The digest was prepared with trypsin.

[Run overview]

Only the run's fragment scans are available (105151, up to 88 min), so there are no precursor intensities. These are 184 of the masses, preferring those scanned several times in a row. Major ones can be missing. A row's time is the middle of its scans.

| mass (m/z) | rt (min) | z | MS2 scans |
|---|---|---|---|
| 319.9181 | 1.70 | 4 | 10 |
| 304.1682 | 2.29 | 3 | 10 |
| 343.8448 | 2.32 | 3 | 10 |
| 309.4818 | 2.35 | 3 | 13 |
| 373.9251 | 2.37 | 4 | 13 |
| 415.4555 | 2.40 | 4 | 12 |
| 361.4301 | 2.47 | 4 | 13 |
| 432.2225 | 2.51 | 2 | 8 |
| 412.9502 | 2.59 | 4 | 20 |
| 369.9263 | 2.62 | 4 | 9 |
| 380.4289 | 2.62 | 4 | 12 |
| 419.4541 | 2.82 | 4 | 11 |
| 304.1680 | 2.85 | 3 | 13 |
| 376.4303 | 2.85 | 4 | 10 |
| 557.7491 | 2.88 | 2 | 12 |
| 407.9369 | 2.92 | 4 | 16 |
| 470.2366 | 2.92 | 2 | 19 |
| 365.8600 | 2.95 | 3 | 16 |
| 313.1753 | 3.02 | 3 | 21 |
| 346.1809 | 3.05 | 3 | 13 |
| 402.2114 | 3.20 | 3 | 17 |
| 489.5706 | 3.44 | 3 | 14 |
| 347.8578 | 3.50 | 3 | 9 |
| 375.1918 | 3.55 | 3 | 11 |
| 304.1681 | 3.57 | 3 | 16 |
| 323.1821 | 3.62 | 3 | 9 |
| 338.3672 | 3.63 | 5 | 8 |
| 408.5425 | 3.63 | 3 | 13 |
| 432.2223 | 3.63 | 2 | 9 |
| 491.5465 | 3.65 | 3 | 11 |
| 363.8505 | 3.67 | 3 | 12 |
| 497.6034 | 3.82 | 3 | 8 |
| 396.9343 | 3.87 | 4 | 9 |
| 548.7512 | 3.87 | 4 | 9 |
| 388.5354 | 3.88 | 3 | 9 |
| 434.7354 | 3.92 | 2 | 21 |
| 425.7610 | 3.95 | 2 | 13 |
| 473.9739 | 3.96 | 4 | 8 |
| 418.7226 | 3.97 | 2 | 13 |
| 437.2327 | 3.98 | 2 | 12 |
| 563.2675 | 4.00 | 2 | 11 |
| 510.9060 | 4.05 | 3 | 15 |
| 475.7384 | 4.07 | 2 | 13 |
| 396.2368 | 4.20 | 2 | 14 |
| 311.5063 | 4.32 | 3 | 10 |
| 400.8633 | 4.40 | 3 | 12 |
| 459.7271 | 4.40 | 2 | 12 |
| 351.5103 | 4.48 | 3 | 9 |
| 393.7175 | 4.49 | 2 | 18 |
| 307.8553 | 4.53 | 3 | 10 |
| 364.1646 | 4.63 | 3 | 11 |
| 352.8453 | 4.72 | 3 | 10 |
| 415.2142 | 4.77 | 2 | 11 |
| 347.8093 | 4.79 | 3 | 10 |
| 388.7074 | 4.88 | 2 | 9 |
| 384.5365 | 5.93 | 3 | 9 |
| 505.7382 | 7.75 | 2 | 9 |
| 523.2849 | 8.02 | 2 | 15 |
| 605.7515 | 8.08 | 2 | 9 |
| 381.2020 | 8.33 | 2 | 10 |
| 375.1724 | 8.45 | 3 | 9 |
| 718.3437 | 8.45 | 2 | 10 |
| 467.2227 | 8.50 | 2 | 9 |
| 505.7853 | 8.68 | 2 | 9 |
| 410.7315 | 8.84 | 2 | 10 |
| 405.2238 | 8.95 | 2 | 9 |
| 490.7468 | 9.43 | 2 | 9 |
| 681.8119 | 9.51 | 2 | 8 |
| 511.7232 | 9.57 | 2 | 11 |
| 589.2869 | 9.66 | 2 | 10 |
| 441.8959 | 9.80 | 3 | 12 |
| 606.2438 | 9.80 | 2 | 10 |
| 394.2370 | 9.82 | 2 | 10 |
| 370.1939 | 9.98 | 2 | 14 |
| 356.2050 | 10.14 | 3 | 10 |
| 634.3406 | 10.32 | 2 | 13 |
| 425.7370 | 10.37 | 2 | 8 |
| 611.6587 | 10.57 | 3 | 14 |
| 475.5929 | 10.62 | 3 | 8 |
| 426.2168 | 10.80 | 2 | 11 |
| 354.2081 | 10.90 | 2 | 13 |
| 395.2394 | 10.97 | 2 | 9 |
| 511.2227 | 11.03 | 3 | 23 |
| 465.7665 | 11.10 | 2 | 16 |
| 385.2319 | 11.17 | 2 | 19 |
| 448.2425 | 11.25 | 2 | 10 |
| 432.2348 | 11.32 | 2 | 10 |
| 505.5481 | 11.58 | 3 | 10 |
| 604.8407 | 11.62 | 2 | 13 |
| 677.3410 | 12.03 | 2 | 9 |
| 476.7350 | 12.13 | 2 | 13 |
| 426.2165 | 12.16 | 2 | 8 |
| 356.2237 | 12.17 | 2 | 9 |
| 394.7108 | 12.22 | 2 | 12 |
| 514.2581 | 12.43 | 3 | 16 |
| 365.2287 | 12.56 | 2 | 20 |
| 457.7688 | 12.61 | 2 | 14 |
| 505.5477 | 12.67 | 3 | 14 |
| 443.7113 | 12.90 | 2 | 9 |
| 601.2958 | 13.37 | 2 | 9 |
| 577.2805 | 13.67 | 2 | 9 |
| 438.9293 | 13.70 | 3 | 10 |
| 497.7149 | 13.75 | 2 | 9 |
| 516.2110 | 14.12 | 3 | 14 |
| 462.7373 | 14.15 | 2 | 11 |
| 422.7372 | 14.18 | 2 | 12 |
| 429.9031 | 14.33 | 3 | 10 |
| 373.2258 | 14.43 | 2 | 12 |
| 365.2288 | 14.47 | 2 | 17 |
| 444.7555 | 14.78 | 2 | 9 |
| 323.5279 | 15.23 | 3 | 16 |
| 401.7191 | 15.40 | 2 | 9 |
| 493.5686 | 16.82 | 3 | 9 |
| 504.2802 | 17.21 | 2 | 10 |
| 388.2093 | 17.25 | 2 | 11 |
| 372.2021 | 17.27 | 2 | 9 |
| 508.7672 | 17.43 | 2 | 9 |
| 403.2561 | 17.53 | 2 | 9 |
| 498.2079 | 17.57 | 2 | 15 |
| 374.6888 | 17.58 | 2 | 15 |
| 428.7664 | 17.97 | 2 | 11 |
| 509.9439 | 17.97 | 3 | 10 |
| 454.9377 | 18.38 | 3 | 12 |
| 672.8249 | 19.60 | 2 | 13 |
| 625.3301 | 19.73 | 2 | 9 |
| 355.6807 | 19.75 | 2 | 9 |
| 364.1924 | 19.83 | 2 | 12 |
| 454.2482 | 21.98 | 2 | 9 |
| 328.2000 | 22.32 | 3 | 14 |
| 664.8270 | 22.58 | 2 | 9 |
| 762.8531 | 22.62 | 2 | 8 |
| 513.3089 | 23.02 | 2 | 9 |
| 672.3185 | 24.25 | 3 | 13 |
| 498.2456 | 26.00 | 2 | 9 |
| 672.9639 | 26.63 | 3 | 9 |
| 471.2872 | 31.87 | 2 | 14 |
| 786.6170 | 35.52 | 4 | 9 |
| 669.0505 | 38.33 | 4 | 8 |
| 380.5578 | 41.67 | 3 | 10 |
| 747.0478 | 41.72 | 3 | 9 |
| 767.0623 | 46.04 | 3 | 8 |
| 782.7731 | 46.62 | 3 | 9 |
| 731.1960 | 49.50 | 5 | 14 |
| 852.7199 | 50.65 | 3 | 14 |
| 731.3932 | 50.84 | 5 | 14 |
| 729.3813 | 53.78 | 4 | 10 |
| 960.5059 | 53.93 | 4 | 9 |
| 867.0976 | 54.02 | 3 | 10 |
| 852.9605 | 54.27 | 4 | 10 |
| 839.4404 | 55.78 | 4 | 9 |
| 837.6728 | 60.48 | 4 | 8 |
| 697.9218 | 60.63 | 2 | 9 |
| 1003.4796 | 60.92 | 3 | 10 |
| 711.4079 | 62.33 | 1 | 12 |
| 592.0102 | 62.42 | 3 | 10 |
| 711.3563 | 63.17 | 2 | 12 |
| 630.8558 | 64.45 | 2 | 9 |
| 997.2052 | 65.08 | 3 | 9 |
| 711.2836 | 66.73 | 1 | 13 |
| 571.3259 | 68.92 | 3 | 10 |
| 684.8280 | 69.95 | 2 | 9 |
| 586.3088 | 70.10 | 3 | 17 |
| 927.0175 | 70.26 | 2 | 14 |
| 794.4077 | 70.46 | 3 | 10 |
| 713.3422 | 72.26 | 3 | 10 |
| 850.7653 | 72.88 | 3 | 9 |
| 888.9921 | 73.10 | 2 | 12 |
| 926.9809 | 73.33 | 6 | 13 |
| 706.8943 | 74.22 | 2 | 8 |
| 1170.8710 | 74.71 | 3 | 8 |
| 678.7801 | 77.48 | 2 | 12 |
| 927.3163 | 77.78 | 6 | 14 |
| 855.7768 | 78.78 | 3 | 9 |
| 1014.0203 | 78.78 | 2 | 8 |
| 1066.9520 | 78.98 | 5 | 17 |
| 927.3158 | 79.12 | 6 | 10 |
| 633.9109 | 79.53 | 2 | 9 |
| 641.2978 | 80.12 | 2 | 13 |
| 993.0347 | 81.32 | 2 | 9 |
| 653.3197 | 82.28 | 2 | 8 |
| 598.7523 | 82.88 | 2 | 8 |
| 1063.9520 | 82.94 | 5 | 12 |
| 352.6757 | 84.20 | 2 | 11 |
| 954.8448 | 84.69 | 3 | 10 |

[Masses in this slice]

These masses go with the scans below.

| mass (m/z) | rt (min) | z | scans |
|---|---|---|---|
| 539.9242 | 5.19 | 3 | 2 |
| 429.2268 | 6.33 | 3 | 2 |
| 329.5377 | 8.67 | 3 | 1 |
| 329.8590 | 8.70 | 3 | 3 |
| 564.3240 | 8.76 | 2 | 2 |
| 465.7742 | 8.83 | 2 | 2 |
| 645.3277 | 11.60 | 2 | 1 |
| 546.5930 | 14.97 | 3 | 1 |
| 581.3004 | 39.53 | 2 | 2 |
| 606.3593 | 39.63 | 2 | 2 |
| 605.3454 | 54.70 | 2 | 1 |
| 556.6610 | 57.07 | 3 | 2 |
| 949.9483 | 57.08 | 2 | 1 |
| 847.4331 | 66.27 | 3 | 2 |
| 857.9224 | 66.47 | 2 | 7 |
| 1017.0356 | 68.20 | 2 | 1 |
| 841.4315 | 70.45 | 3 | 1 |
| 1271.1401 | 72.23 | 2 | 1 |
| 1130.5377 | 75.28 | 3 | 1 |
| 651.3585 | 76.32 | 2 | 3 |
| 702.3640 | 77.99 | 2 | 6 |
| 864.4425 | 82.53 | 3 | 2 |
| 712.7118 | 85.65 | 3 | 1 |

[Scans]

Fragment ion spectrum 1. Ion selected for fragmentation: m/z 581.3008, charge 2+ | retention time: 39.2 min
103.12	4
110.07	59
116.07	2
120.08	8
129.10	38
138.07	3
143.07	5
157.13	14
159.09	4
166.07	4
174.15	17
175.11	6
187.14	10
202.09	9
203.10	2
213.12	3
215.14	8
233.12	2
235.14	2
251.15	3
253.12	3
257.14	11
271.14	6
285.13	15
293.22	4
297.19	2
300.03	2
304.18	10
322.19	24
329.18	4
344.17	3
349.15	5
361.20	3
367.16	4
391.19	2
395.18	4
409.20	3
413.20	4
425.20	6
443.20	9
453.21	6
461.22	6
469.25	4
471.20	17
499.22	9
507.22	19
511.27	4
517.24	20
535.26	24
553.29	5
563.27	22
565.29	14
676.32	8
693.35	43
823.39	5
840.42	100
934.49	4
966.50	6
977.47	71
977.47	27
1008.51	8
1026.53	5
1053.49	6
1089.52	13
Rank 1: AIHFQGFWR
ID confidence: confident
Labelled peaks: y2 +WR (361.20), y4 +GF (565.29), y5 +Q (693.35), y6 +F (840.42), y7 +H (977.47), b3 +AIH (322.19), y2-NH3 (344.17), y5-NH3 (676.32), y6-NH3 (823.39), b3-H2O (304.18), a2 (157.13), IH internal (251.15), HF-CO internal (257.14), HF internal (285.13), HFQ internal (413.20), imm H (110.07), imm F (120.08), imm W (159.09)

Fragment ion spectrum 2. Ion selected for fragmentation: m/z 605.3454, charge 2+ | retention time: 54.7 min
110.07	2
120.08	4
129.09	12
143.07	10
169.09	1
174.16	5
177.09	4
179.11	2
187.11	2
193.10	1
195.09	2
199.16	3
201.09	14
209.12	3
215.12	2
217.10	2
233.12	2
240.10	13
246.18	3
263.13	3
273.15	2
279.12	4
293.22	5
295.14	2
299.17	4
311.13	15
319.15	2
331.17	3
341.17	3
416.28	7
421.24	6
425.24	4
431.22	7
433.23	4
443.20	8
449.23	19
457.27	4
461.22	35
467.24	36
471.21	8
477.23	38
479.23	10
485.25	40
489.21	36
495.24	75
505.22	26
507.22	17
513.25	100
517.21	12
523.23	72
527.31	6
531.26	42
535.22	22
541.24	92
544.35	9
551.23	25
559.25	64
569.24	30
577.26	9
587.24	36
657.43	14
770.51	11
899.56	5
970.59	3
Rank 1: [Gln->pyro-Glu]-QQAELIQGLVK
ID confidence: fairly confident
Labelled peaks: y2 +VK (246.18), y4 +GL (416.28), y5 +Q (544.35), y6 +I (657.43), y7 +L (770.51), y8 +E (899.56), y9 +A (970.59), b2 +[Gln->pyro-Glu]-QQ (240.10), b3 +A (311.13)

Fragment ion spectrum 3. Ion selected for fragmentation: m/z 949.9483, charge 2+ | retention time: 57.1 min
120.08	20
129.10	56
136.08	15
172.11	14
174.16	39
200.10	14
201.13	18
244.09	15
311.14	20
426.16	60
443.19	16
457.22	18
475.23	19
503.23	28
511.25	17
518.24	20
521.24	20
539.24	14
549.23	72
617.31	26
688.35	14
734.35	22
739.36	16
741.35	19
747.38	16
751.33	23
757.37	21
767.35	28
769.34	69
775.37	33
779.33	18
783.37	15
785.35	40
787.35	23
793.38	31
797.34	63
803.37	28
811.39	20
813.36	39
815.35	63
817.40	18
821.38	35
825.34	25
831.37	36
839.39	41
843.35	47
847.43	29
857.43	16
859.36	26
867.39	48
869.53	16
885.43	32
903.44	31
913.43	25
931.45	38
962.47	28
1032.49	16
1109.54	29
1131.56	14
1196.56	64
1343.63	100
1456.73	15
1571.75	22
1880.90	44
Rank 1: QAQDIFSFDLTEEEVK
ID confidence: fairly confident
Labelled peaks: y6 (734.35), y7 +L (847.43), y8 +D (962.47), y9 +F (1109.54), y10 +S (1196.56), y11 +F (1343.63), y12 +I (1456.73), y13 +D (1571.75), b2 +QA (200.10), b4 +QD (443.19), b3-NH3 (311.14), b4-NH3 (426.16), b5-NH3 (539.24), a2 (172.11), imm F (120.08)

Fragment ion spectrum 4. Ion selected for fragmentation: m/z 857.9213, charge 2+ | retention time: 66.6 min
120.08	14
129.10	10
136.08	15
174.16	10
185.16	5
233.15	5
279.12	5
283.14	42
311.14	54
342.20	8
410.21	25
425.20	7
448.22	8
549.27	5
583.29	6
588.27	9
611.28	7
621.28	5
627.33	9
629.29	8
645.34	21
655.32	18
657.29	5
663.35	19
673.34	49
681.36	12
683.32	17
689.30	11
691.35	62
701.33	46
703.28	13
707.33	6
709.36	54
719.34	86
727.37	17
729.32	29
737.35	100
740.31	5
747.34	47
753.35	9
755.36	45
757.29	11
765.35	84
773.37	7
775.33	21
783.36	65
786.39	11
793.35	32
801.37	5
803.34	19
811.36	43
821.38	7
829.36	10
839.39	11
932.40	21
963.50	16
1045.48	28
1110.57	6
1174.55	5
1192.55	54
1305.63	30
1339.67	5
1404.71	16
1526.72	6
Rank 1: no confident match

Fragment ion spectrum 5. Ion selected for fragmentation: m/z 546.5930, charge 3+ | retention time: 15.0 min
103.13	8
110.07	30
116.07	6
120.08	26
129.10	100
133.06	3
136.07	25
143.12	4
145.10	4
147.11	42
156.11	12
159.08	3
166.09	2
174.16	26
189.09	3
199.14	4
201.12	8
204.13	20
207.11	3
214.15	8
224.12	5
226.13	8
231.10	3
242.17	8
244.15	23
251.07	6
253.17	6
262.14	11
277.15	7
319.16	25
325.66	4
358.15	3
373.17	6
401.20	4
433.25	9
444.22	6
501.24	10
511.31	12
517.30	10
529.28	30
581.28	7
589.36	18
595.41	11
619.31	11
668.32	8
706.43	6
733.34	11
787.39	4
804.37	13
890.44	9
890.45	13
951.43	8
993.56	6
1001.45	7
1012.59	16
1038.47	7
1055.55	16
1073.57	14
Rank 1: QLYGHSFANVEEDK isolated at M+1
ID confidence: fairly confident
Labelled peaks: y1 +K (147.11), y2 +D (262.14), y6 (733.34), y7 +A (804.37), y8 +F (951.43), y9 +S (1038.47), y3-H2O (373.17), b4-H2O (444.22), b5-H2O (581.28), b6-H2O (668.32), b9-NH3 (1001.45), a2 (214.15), YGH internal (358.15), imm H (110.07), imm F (120.08), imm Y (136.07)

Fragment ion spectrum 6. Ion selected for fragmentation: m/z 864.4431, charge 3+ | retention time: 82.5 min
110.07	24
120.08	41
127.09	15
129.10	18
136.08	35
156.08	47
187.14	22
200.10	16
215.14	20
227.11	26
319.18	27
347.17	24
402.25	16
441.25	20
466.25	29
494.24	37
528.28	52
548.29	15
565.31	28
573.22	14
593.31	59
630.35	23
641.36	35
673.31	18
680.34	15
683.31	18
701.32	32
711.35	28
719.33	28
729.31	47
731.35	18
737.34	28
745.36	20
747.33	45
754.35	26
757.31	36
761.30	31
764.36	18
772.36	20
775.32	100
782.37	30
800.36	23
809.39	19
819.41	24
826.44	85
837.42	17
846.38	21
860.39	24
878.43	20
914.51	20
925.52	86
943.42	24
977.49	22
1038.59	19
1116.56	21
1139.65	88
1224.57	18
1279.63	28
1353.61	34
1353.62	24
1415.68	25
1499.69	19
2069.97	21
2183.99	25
Rank 1: AAGFFVSTGTGGGNEVTIVNALSTLAH
ID confidence: confident
Labelled peaks: y1 +H (156.08), y2 +A (227.11), y4 +TL (441.25), y5 +S (528.28), y6 +L (641.36), y8 +NA (826.44), y9 +V (925.52), y10 +I (1038.59), y11 +T (1139.65), b3 +AAG (200.10), b4 +F (347.17), b5 +F (494.24), b6 +V (593.31), b7 +S (680.34), b14 (1224.57), b15 +E (1353.61), a4 (319.18), a5 (466.25), a6 (565.31), imm H (110.07), imm F (120.08)

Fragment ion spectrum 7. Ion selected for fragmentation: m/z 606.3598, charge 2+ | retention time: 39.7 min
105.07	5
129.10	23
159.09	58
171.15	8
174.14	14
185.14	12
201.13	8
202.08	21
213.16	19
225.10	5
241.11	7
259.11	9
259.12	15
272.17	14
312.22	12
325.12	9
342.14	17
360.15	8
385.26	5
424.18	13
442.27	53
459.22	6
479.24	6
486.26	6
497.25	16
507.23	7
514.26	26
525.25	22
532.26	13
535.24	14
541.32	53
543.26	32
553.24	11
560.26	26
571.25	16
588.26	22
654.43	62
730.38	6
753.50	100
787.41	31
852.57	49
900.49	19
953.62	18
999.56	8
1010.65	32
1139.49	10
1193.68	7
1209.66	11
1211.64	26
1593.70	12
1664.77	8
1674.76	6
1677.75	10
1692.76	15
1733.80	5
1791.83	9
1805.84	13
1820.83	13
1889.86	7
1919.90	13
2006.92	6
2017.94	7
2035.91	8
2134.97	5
Rank 1: SNGTVVLVGLPR
ID confidence: confident
Labelled peaks: y2 +PR (272.17), y3 +L (385.26), y4 +G (442.27), y6 +LV (654.43), y7 +V (753.50), y8 +V (852.57), y9 +T (953.62), y10 +G (1010.65), b2 +SN (202.08), b4 +GT (360.15), b5 +V (459.22), b4-H2O (342.14)

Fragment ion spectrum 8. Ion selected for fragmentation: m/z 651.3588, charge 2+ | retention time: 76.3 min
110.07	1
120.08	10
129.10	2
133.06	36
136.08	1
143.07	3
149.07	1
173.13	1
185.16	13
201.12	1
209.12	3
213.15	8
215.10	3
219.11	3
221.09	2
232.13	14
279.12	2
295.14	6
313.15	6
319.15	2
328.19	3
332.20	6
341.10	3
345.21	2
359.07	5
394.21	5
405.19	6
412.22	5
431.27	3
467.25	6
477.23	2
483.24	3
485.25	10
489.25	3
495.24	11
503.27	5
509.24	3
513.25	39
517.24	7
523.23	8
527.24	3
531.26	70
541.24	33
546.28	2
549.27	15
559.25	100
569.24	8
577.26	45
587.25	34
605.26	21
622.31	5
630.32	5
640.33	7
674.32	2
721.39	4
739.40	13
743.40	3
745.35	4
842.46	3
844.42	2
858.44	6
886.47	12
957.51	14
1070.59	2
Rank 1: VLDPNTVFALVN
ID confidence: confident
Labelled peaks: y1 +N (133.06), y2 +V (232.13), y3 +L (345.21), b3 +VLD (328.19), b6 +PNT (640.33), b7 +V (739.40), b8 +F (886.47), b9 +A (957.51), b10 +L (1070.59), y2-NH3 (215.10), b6-H2O (622.31), b7-H2O (721.39), imm F (120.08)

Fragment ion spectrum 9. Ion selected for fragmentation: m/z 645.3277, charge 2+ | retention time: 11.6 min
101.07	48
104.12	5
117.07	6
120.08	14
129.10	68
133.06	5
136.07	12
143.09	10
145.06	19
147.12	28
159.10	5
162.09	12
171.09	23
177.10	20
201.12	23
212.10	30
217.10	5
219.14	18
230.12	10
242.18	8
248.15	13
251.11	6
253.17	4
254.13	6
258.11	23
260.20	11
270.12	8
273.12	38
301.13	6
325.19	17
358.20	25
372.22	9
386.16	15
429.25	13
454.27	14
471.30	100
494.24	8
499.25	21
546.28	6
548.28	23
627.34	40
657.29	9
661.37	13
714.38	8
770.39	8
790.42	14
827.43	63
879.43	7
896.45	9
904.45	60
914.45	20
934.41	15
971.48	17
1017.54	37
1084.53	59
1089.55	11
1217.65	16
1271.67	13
Rank 1: SGQINELHYTK
ID confidence: fairly confident
Other candidates: SGQINEIHYTK [doubtful]
The I/L forms fit the peaks equally well.
Labelled peaks (best match): y1 +K (147.12), y4 +HYT (548.28), y5 +L (661.37), y6 +E (790.42), y7 +N (904.45), y8 +I (1017.54), b2 +SG (145.06), b3 +Q (273.12), b8 (879.43), a2 (117.07), NELH internal (494.24), imm Q (101.07)

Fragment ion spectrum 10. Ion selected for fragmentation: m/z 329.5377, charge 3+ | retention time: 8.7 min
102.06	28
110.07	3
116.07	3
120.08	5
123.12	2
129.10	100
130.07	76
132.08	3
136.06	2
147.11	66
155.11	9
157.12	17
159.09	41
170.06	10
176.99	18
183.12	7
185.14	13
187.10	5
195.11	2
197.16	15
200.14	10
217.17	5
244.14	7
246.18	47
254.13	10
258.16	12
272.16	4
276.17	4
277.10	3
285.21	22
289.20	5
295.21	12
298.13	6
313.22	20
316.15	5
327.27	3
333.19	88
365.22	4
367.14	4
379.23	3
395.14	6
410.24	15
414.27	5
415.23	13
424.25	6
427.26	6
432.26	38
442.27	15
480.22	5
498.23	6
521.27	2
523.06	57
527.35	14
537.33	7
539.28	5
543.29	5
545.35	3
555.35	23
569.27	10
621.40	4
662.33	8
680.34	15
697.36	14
Rank 1: KLAELVGTR
ID confidence: fairly confident
Labelled peaks: y2 +TR (276.17), y3 +G (333.19), y4 +V (432.26), y5 +L (545.35), b3 +KLA (313.22), b4 +E (442.27), b5 +L (555.35), y2-H2O (258.16), y2-NH3(2+) (130.07), y4-NH3 (415.23), b3-H2O (295.21), b4-H2O (424.25), b5-H2O (537.33), a4 (414.27), a5 (527.35)

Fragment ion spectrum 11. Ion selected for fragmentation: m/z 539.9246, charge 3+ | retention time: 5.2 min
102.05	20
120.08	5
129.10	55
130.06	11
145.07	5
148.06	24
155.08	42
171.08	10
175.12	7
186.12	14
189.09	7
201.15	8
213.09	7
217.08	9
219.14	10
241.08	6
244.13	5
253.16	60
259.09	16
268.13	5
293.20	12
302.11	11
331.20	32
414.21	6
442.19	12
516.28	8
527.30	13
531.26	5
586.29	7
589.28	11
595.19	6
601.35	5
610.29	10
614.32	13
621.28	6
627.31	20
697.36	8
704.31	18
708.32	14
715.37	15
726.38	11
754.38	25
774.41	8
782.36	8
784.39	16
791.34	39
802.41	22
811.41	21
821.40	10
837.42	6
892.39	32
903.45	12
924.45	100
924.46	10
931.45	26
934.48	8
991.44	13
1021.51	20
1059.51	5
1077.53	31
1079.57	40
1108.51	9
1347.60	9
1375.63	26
Rank 1: GKPDTQVTSDEEPSK
ID confidence: confident
Labelled peaks: y3 +PSK (331.20), y5 +EE (589.28), y6 +D (704.31), y7 +S (791.34), y8 +T (892.39), b2 +GK (186.12), b6 (627.31), b7 +V (726.38), imm E (102.05)

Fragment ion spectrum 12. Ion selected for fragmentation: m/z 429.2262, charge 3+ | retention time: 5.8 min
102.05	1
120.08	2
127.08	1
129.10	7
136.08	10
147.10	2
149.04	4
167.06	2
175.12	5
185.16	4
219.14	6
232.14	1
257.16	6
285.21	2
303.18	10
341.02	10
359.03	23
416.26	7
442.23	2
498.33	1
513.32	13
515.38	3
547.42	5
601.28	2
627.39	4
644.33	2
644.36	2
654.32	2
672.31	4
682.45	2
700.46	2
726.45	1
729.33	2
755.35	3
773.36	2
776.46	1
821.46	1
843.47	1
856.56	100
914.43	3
Rank 1: YAAHTGATPIAGR
ID confidence: confident
Labelled peaks: y1 +R (175.12), y2 +G (232.14), y3 +A (303.18), y4 +I (416.26), y5 +P (513.32), y5(2+) (257.16), y9 (843.47), b6 (601.28), b7 +A (672.31), b8 +T (773.36), b8-H2O (755.35), imm Y (136.08)

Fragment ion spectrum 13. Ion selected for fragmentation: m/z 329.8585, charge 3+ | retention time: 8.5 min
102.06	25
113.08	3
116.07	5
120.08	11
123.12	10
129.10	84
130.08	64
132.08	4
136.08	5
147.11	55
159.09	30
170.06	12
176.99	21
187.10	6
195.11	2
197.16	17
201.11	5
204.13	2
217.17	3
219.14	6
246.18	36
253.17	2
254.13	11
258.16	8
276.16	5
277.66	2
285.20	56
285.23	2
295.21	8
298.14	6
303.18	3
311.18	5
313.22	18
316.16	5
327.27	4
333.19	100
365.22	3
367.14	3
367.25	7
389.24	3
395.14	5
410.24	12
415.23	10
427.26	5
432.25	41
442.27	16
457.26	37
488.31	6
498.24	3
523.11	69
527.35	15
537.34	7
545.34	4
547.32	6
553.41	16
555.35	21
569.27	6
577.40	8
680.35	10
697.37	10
Rank 1: KAINEWVK
ID confidence: fairly confident
Labelled peaks: y1 +K (147.11), y2 +V (246.18), y3 +W (432.25), b3 +KAI (313.22), b4 +N (427.26), y1-H2O (129.10), y3-NH3 (415.23), b3-H2O (295.21), b4-NH3 (410.24), a3 (285.23), imm W (159.09)

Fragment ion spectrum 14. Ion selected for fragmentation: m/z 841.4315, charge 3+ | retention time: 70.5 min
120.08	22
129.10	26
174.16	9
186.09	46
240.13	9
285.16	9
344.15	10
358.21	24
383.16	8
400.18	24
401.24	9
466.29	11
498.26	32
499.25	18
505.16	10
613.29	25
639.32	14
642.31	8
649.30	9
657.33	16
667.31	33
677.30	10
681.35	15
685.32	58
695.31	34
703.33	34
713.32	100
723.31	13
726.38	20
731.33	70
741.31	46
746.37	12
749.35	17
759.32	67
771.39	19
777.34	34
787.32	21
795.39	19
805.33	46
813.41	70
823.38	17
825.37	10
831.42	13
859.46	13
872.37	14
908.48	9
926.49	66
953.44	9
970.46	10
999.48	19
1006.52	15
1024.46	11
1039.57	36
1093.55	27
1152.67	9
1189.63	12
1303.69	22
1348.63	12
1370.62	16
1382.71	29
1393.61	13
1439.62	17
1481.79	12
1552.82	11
Rank 1: ANVDVTNQQAVDDLLLSLDGT[Dehydrated]PNK
ID confidence: leaning
Other candidates: ANVDVTNQQAVDDLLLSLD[Dehydrated]GTPNK [doubtful]
The fragments leave the site open.
Labelled peaks (best match): y3 +PNK (358.21), y5 +GT[Dehydrated] (498.26), y6 +D (613.29), y7 +L (726.38), y8 +S (813.41), y9 +L (926.49), y10 +L (1039.57), y11 +L (1152.67), y13 +DD (1382.71), y14 +V (1481.79), y15 +A (1552.82), b2 +AN (186.09), b3 +V (285.16), b4 +D (400.18), b5 +V (499.25), b9 (970.46), b13 (1370.62), y8-H2O (795.39), y9-H2O (908.48), b4-NH3 (383.16), b8-NH3 (825.37), b9-NH3 (953.44), b10-NH3 (1024.46)

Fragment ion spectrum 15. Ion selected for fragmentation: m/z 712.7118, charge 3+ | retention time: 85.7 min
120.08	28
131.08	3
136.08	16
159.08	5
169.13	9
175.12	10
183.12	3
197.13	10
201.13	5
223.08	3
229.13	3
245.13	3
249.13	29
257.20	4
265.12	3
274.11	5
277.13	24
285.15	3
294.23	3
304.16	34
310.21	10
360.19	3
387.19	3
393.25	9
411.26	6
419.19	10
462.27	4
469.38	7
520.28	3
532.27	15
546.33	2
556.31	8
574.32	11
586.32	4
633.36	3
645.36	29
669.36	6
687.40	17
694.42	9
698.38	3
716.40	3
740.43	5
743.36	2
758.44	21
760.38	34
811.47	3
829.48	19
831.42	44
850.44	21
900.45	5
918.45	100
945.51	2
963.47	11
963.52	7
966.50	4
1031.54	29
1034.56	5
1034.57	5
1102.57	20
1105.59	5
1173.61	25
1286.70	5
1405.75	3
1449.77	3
Rank 1: FEPVLTYIAAISADLIDER
ID confidence: confident
Labelled peaks: y1 +R (175.12), y2 +E (304.16), y3 +D (419.19), y4 +I (532.27), y5 +L (645.36), y6 +D (760.38), y7 +A (831.42), y8 +S (918.45), y9 +I (1031.54), y10 +A (1102.57), y11 +A (1173.61), y12 +I (1286.70), y13 +Y (1449.77), b5 (586.32), b7 +TY (850.44), b8 +I (963.52), b9 +A (1034.56), b10 +A (1105.59), y6-NH3 (743.36), y8-H2O (900.45), b6-H2O (669.36), b8-H2O (945.51), a2 (249.13), PV-CO internal (169.13), PV internal (197.13), TY internal (265.12), SAD internal (274.11), PVL internal (310.21), ISAD internal (387.19), PVLT internal (411.26), PVLTY internal (574.32), imm F (120.08), imm Y (136.08)

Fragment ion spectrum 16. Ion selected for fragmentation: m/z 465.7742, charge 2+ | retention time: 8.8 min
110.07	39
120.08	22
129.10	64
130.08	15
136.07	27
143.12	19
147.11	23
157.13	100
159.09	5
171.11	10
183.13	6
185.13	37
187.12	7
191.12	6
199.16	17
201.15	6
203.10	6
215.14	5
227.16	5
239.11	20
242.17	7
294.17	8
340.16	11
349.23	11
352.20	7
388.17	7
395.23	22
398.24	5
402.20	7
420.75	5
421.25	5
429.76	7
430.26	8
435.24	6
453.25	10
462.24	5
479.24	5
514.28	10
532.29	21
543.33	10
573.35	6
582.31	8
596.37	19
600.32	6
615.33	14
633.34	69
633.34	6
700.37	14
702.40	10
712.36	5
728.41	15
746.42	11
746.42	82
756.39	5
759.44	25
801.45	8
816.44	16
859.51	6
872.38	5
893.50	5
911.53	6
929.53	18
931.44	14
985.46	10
Rank 1: ALITHTFK
ID confidence: confident
Labelled peaks: y1 +K (147.11), y3 +TF (395.23), y4 +H (532.29), y5 +T (633.34), y6 +I (746.42), y7 +L (859.51), y7(2+) (430.26), b2 +AL (185.13), y1-H2O (129.10), y4-H2O (514.28), y5-H2O (615.33), y6-H2O (728.41), y7-H2O(2+) (421.25), a2 (157.13), IT internal (215.14), TH internal (239.11), THT internal (340.16), ITH internal (352.20), ITHT internal (453.25), imm H (110.07), imm F (120.08)

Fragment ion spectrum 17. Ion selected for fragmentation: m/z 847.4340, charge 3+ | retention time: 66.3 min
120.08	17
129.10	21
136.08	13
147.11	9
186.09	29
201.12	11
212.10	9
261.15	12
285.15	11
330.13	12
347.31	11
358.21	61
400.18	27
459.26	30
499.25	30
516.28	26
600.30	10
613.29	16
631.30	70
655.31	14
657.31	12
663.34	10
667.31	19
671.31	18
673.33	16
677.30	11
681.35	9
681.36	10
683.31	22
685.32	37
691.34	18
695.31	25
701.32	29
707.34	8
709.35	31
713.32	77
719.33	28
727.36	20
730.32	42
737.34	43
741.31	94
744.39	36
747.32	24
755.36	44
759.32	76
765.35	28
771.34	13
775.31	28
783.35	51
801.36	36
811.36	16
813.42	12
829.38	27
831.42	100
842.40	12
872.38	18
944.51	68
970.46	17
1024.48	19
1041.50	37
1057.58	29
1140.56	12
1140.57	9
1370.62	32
Rank 1: ANVDVTNQQAVDDLLLSLDGTPNK
ID confidence: confident
Labelled peaks: y1 +K (147.11), y3 +PN (358.21), y4 +T (459.26), y5 +G (516.28), y6 +D (631.30), y7 +L (744.39), y8 +S (831.42), y9 +L (944.51), y10 +L (1057.58), b2 +AN (186.09), b4 +VD (400.18), b5 +V (499.25), b6 +T (600.30), b8 +NQ (842.40), b9 +Q (970.46), b10 +A (1041.50), b11 +V (1140.56), b13 +DD (1370.62), y1-H2O (129.10), y6-H2O (613.29), y7-NH3 (727.36), y8-H2O (813.42), b10-NH3 (1024.48), VDD internal (330.13)

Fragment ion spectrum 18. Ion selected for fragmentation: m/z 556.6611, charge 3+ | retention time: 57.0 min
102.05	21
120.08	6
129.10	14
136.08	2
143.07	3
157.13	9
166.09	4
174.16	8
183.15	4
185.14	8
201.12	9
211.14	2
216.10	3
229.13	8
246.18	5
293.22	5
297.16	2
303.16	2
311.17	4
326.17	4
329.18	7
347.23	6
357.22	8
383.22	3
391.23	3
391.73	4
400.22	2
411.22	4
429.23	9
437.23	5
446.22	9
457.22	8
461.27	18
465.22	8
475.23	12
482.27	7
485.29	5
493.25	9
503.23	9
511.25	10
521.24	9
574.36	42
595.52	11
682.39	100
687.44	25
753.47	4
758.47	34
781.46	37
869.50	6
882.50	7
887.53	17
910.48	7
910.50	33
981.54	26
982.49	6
Rank 1: SIRPLDVEAIINTVK
ID confidence: confident
Labelled peaks: y2 +VK (246.18), y3 +T (347.23), y4 +N (461.27), y5 +I (574.36), y6 +I (687.44), y7 +A (758.47), y8 +E (887.53), b3 +SIR (357.22), b6 +PLD (682.39), b7 +V (781.46), b7(2+) (391.23), b8 +E (910.50), b9 +A (981.54), y1-H2O (129.10), y9-NH3(2+) (485.29), b9-H2O(2+) (482.27), a8 (882.50), PL-CO internal (183.15), PL internal (211.14), NT internal (216.10), INT-H2O internal (311.17), PLD internal (326.17), INT internal (329.18), imm E (102.05)

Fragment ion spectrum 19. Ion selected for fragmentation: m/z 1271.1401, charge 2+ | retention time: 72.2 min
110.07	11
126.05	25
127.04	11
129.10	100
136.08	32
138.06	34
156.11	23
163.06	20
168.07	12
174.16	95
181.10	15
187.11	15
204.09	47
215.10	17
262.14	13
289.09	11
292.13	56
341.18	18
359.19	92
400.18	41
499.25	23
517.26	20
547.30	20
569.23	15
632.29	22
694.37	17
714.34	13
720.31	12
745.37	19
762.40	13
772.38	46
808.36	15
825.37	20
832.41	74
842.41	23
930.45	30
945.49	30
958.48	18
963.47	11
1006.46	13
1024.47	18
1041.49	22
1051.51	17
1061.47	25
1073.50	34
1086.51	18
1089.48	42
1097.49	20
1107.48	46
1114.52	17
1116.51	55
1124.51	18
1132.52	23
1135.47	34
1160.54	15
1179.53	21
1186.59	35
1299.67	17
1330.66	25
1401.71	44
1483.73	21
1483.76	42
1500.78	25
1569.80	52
Compared with scan 17, the neutral mass is about 0.99 Da heavier. Recurring here: that scan's b4, b5, b8 and b10. Moved by the same mass: that scan's y3 to 359.19, y5 to 517.26, y6 to 632.29, y7 to 745.37, y8 to 832.41.
Rank 1: ANVDVTNQQAVDDLLLSLDGTPN[Deamidated]K
ID confidence: leaning
Labelled peaks: y2 +N[Deamidated]K (262.14), y3 +P (359.19), y5 +GT (517.26), y6 +D (632.29), y7 +L (745.37), y8 +S (832.41), y9 +L (945.49), y13 (1401.71), y14 +V (1500.78), b4 (400.18), b5 +V (499.25), b7 +TN (714.34), b8 +Q (842.41), b10 +QA (1041.49), y1-H2O (129.10), y3-H2O (341.18), y14-NH3 (1483.76), b8-NH3 (825.37), b10-NH3 (1024.47)

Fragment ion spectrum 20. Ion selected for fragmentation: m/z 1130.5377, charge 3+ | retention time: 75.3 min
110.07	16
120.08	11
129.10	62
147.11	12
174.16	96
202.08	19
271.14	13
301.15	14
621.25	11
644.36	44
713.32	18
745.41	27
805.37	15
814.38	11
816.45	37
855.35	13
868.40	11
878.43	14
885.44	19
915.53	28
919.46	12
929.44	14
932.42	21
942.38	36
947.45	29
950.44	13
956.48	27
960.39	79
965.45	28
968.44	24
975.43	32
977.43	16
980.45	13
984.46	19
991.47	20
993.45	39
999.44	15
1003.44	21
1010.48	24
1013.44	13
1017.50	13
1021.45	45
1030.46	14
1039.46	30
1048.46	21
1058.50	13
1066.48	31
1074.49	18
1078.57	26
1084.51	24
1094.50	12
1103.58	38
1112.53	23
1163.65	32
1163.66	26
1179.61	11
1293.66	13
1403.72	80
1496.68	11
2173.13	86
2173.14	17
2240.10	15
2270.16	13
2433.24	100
Rank 1: YGDDGIYALVDEGGAISAISENTYVATPVTAEK
ID confidence: fairly confident
Labelled peaks: y6 (644.36), y7 +T (745.41), y8 +A (816.45), y9 +V (915.53), y10 +Y (1078.57), y11 +T (1179.61), y12 +N (1293.66), b6 (621.25), b8 +YA (855.35), b9 +L (968.44), b15 (1496.68), y1-H2O (129.10), b9-H2O (950.44)

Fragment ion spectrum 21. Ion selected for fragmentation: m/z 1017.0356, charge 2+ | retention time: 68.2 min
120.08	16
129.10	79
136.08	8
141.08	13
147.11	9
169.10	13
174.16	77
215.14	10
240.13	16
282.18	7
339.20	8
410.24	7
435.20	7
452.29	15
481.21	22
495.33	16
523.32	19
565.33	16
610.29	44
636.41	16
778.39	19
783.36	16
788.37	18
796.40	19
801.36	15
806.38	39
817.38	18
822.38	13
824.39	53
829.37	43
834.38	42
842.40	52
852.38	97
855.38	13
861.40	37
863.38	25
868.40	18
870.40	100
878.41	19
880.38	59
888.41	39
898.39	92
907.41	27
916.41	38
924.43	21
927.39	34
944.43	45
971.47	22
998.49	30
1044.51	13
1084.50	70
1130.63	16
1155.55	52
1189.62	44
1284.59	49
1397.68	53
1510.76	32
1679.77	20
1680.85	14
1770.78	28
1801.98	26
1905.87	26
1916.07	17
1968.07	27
Rank 1: APALGLLLEAPVYDGYNTR
ID confidence: confident
Labelled peaks: y5 (610.29), y9 (1084.50), y10 +A (1155.55), y11 +E (1284.59), y12 +L (1397.68), y13 +L (1510.76), y15 +GL (1680.85), b2 +AP (169.10), b3 +A (240.13), b5 +LG (410.24), b6 +L (523.32), b7 +L (636.41), a6 (495.33), imm Y (136.08)

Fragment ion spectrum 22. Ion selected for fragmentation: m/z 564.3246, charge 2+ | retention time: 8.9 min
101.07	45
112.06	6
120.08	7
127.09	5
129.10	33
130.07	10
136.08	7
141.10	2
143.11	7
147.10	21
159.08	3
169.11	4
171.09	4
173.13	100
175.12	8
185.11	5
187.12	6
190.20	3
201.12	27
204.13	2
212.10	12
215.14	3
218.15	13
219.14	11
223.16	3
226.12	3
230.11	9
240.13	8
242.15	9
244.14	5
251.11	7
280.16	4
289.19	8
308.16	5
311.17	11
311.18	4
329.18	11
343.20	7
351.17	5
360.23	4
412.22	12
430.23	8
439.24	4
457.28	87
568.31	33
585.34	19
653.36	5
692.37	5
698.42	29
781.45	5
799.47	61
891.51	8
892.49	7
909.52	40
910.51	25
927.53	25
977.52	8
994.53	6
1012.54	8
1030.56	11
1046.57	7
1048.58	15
Rank 1: SLQTIQPAAAK
ID confidence: confident
Labelled peaks: y2 +AK (218.15), y3 +A (289.19), y4 +A (360.23), y5 +P (457.28), y6 +Q (585.34), y7 +I (698.42), y8 +T (799.47), y9 +Q (927.53), b2 +SL (201.12), b3 +Q (329.18), b4 +T (430.23), b9 (910.51), y4-NH3 (343.20), y6-NH3 (568.31), y9-H2O (909.52), b3-H2O (311.17), b4-H2O (412.22), b6-H2O (653.36), b9-H2O (892.49), a2 (173.13), QT-H2O internal (212.10), TI internal (215.14), QP internal (226.12), QT internal (230.11), LQ internal (242.15), imm Q (101.07)

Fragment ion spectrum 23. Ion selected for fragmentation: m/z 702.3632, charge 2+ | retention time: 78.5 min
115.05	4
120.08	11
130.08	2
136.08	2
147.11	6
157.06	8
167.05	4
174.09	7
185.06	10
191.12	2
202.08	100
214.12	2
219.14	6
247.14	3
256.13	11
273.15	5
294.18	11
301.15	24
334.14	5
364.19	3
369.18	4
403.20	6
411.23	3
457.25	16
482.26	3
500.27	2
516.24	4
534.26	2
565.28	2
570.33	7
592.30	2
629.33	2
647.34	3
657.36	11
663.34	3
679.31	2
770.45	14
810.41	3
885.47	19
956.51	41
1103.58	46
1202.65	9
Rank 1: SNVFADLSLYFK
ID confidence: confident
Labelled peaks: y1 +K (147.11), y2 +F (294.18), y3 +Y (457.25), y4 +L (570.33), y5 +S (657.36), y6 +L (770.45), y7 +D (885.47), y8 +A (956.51), y9 +F (1103.58), y10 +V (1202.65), b2 +SN (202.08), b3 +V (301.15), a2 (174.09), NV internal (214.12), VF internal (247.14), FAD internal (334.14), SLY internal (364.19), imm F (120.08), imm Y (136.08)

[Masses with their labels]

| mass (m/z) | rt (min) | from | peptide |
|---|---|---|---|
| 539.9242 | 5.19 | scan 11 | GKPDTQVTSDEEPSK |
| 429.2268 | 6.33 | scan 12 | YAAHTGATPIAGR |
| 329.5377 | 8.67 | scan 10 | KLAELVGTR |
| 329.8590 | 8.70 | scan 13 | KAINEWVK |
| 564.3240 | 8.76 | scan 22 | SLQTIQPAAAK |
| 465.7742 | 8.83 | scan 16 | ALITHTFK |
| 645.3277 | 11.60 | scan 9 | SGQINELHYTK |
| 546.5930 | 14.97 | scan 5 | QLYGHSFANVEEDK isolated at M+1 |
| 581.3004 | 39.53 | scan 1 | AIHFQGFWR |
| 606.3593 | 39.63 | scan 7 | SNGTVVLVGLPR |
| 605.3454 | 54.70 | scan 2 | [Gln->pyro-Glu]-QQAELIQGLVK |
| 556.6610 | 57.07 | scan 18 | SIRPLDVEAIINTVK |
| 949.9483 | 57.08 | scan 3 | QAQDIFSFDLTEEEVK |
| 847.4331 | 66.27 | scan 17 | ANVDVTNQQAVDDLLLSLDGTPNK |
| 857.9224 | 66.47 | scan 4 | unknown |
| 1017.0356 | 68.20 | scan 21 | APALGLLLEAPVYDGYNTR |
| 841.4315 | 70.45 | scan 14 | ANVDVTNQQAVDDLLLSLDGT[Dehydrated]PNK (site uncertain) |
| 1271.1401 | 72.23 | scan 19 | ANVDVTNQQAVDDLLLSLDGTPN[Deamidated]K (uncertain) |
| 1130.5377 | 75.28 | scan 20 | YGDDGIYALVDEGGAISAISENTYVATPVTAEK |
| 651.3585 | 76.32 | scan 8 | VLDPNTVFALVN |
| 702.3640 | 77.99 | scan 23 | SNVFADLSLYFK |
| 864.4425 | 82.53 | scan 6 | AAGFFVSTGTGGGNEVTIVNALSTLAH |
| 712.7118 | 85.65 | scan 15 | FEPVLTYIAAISADLIDER |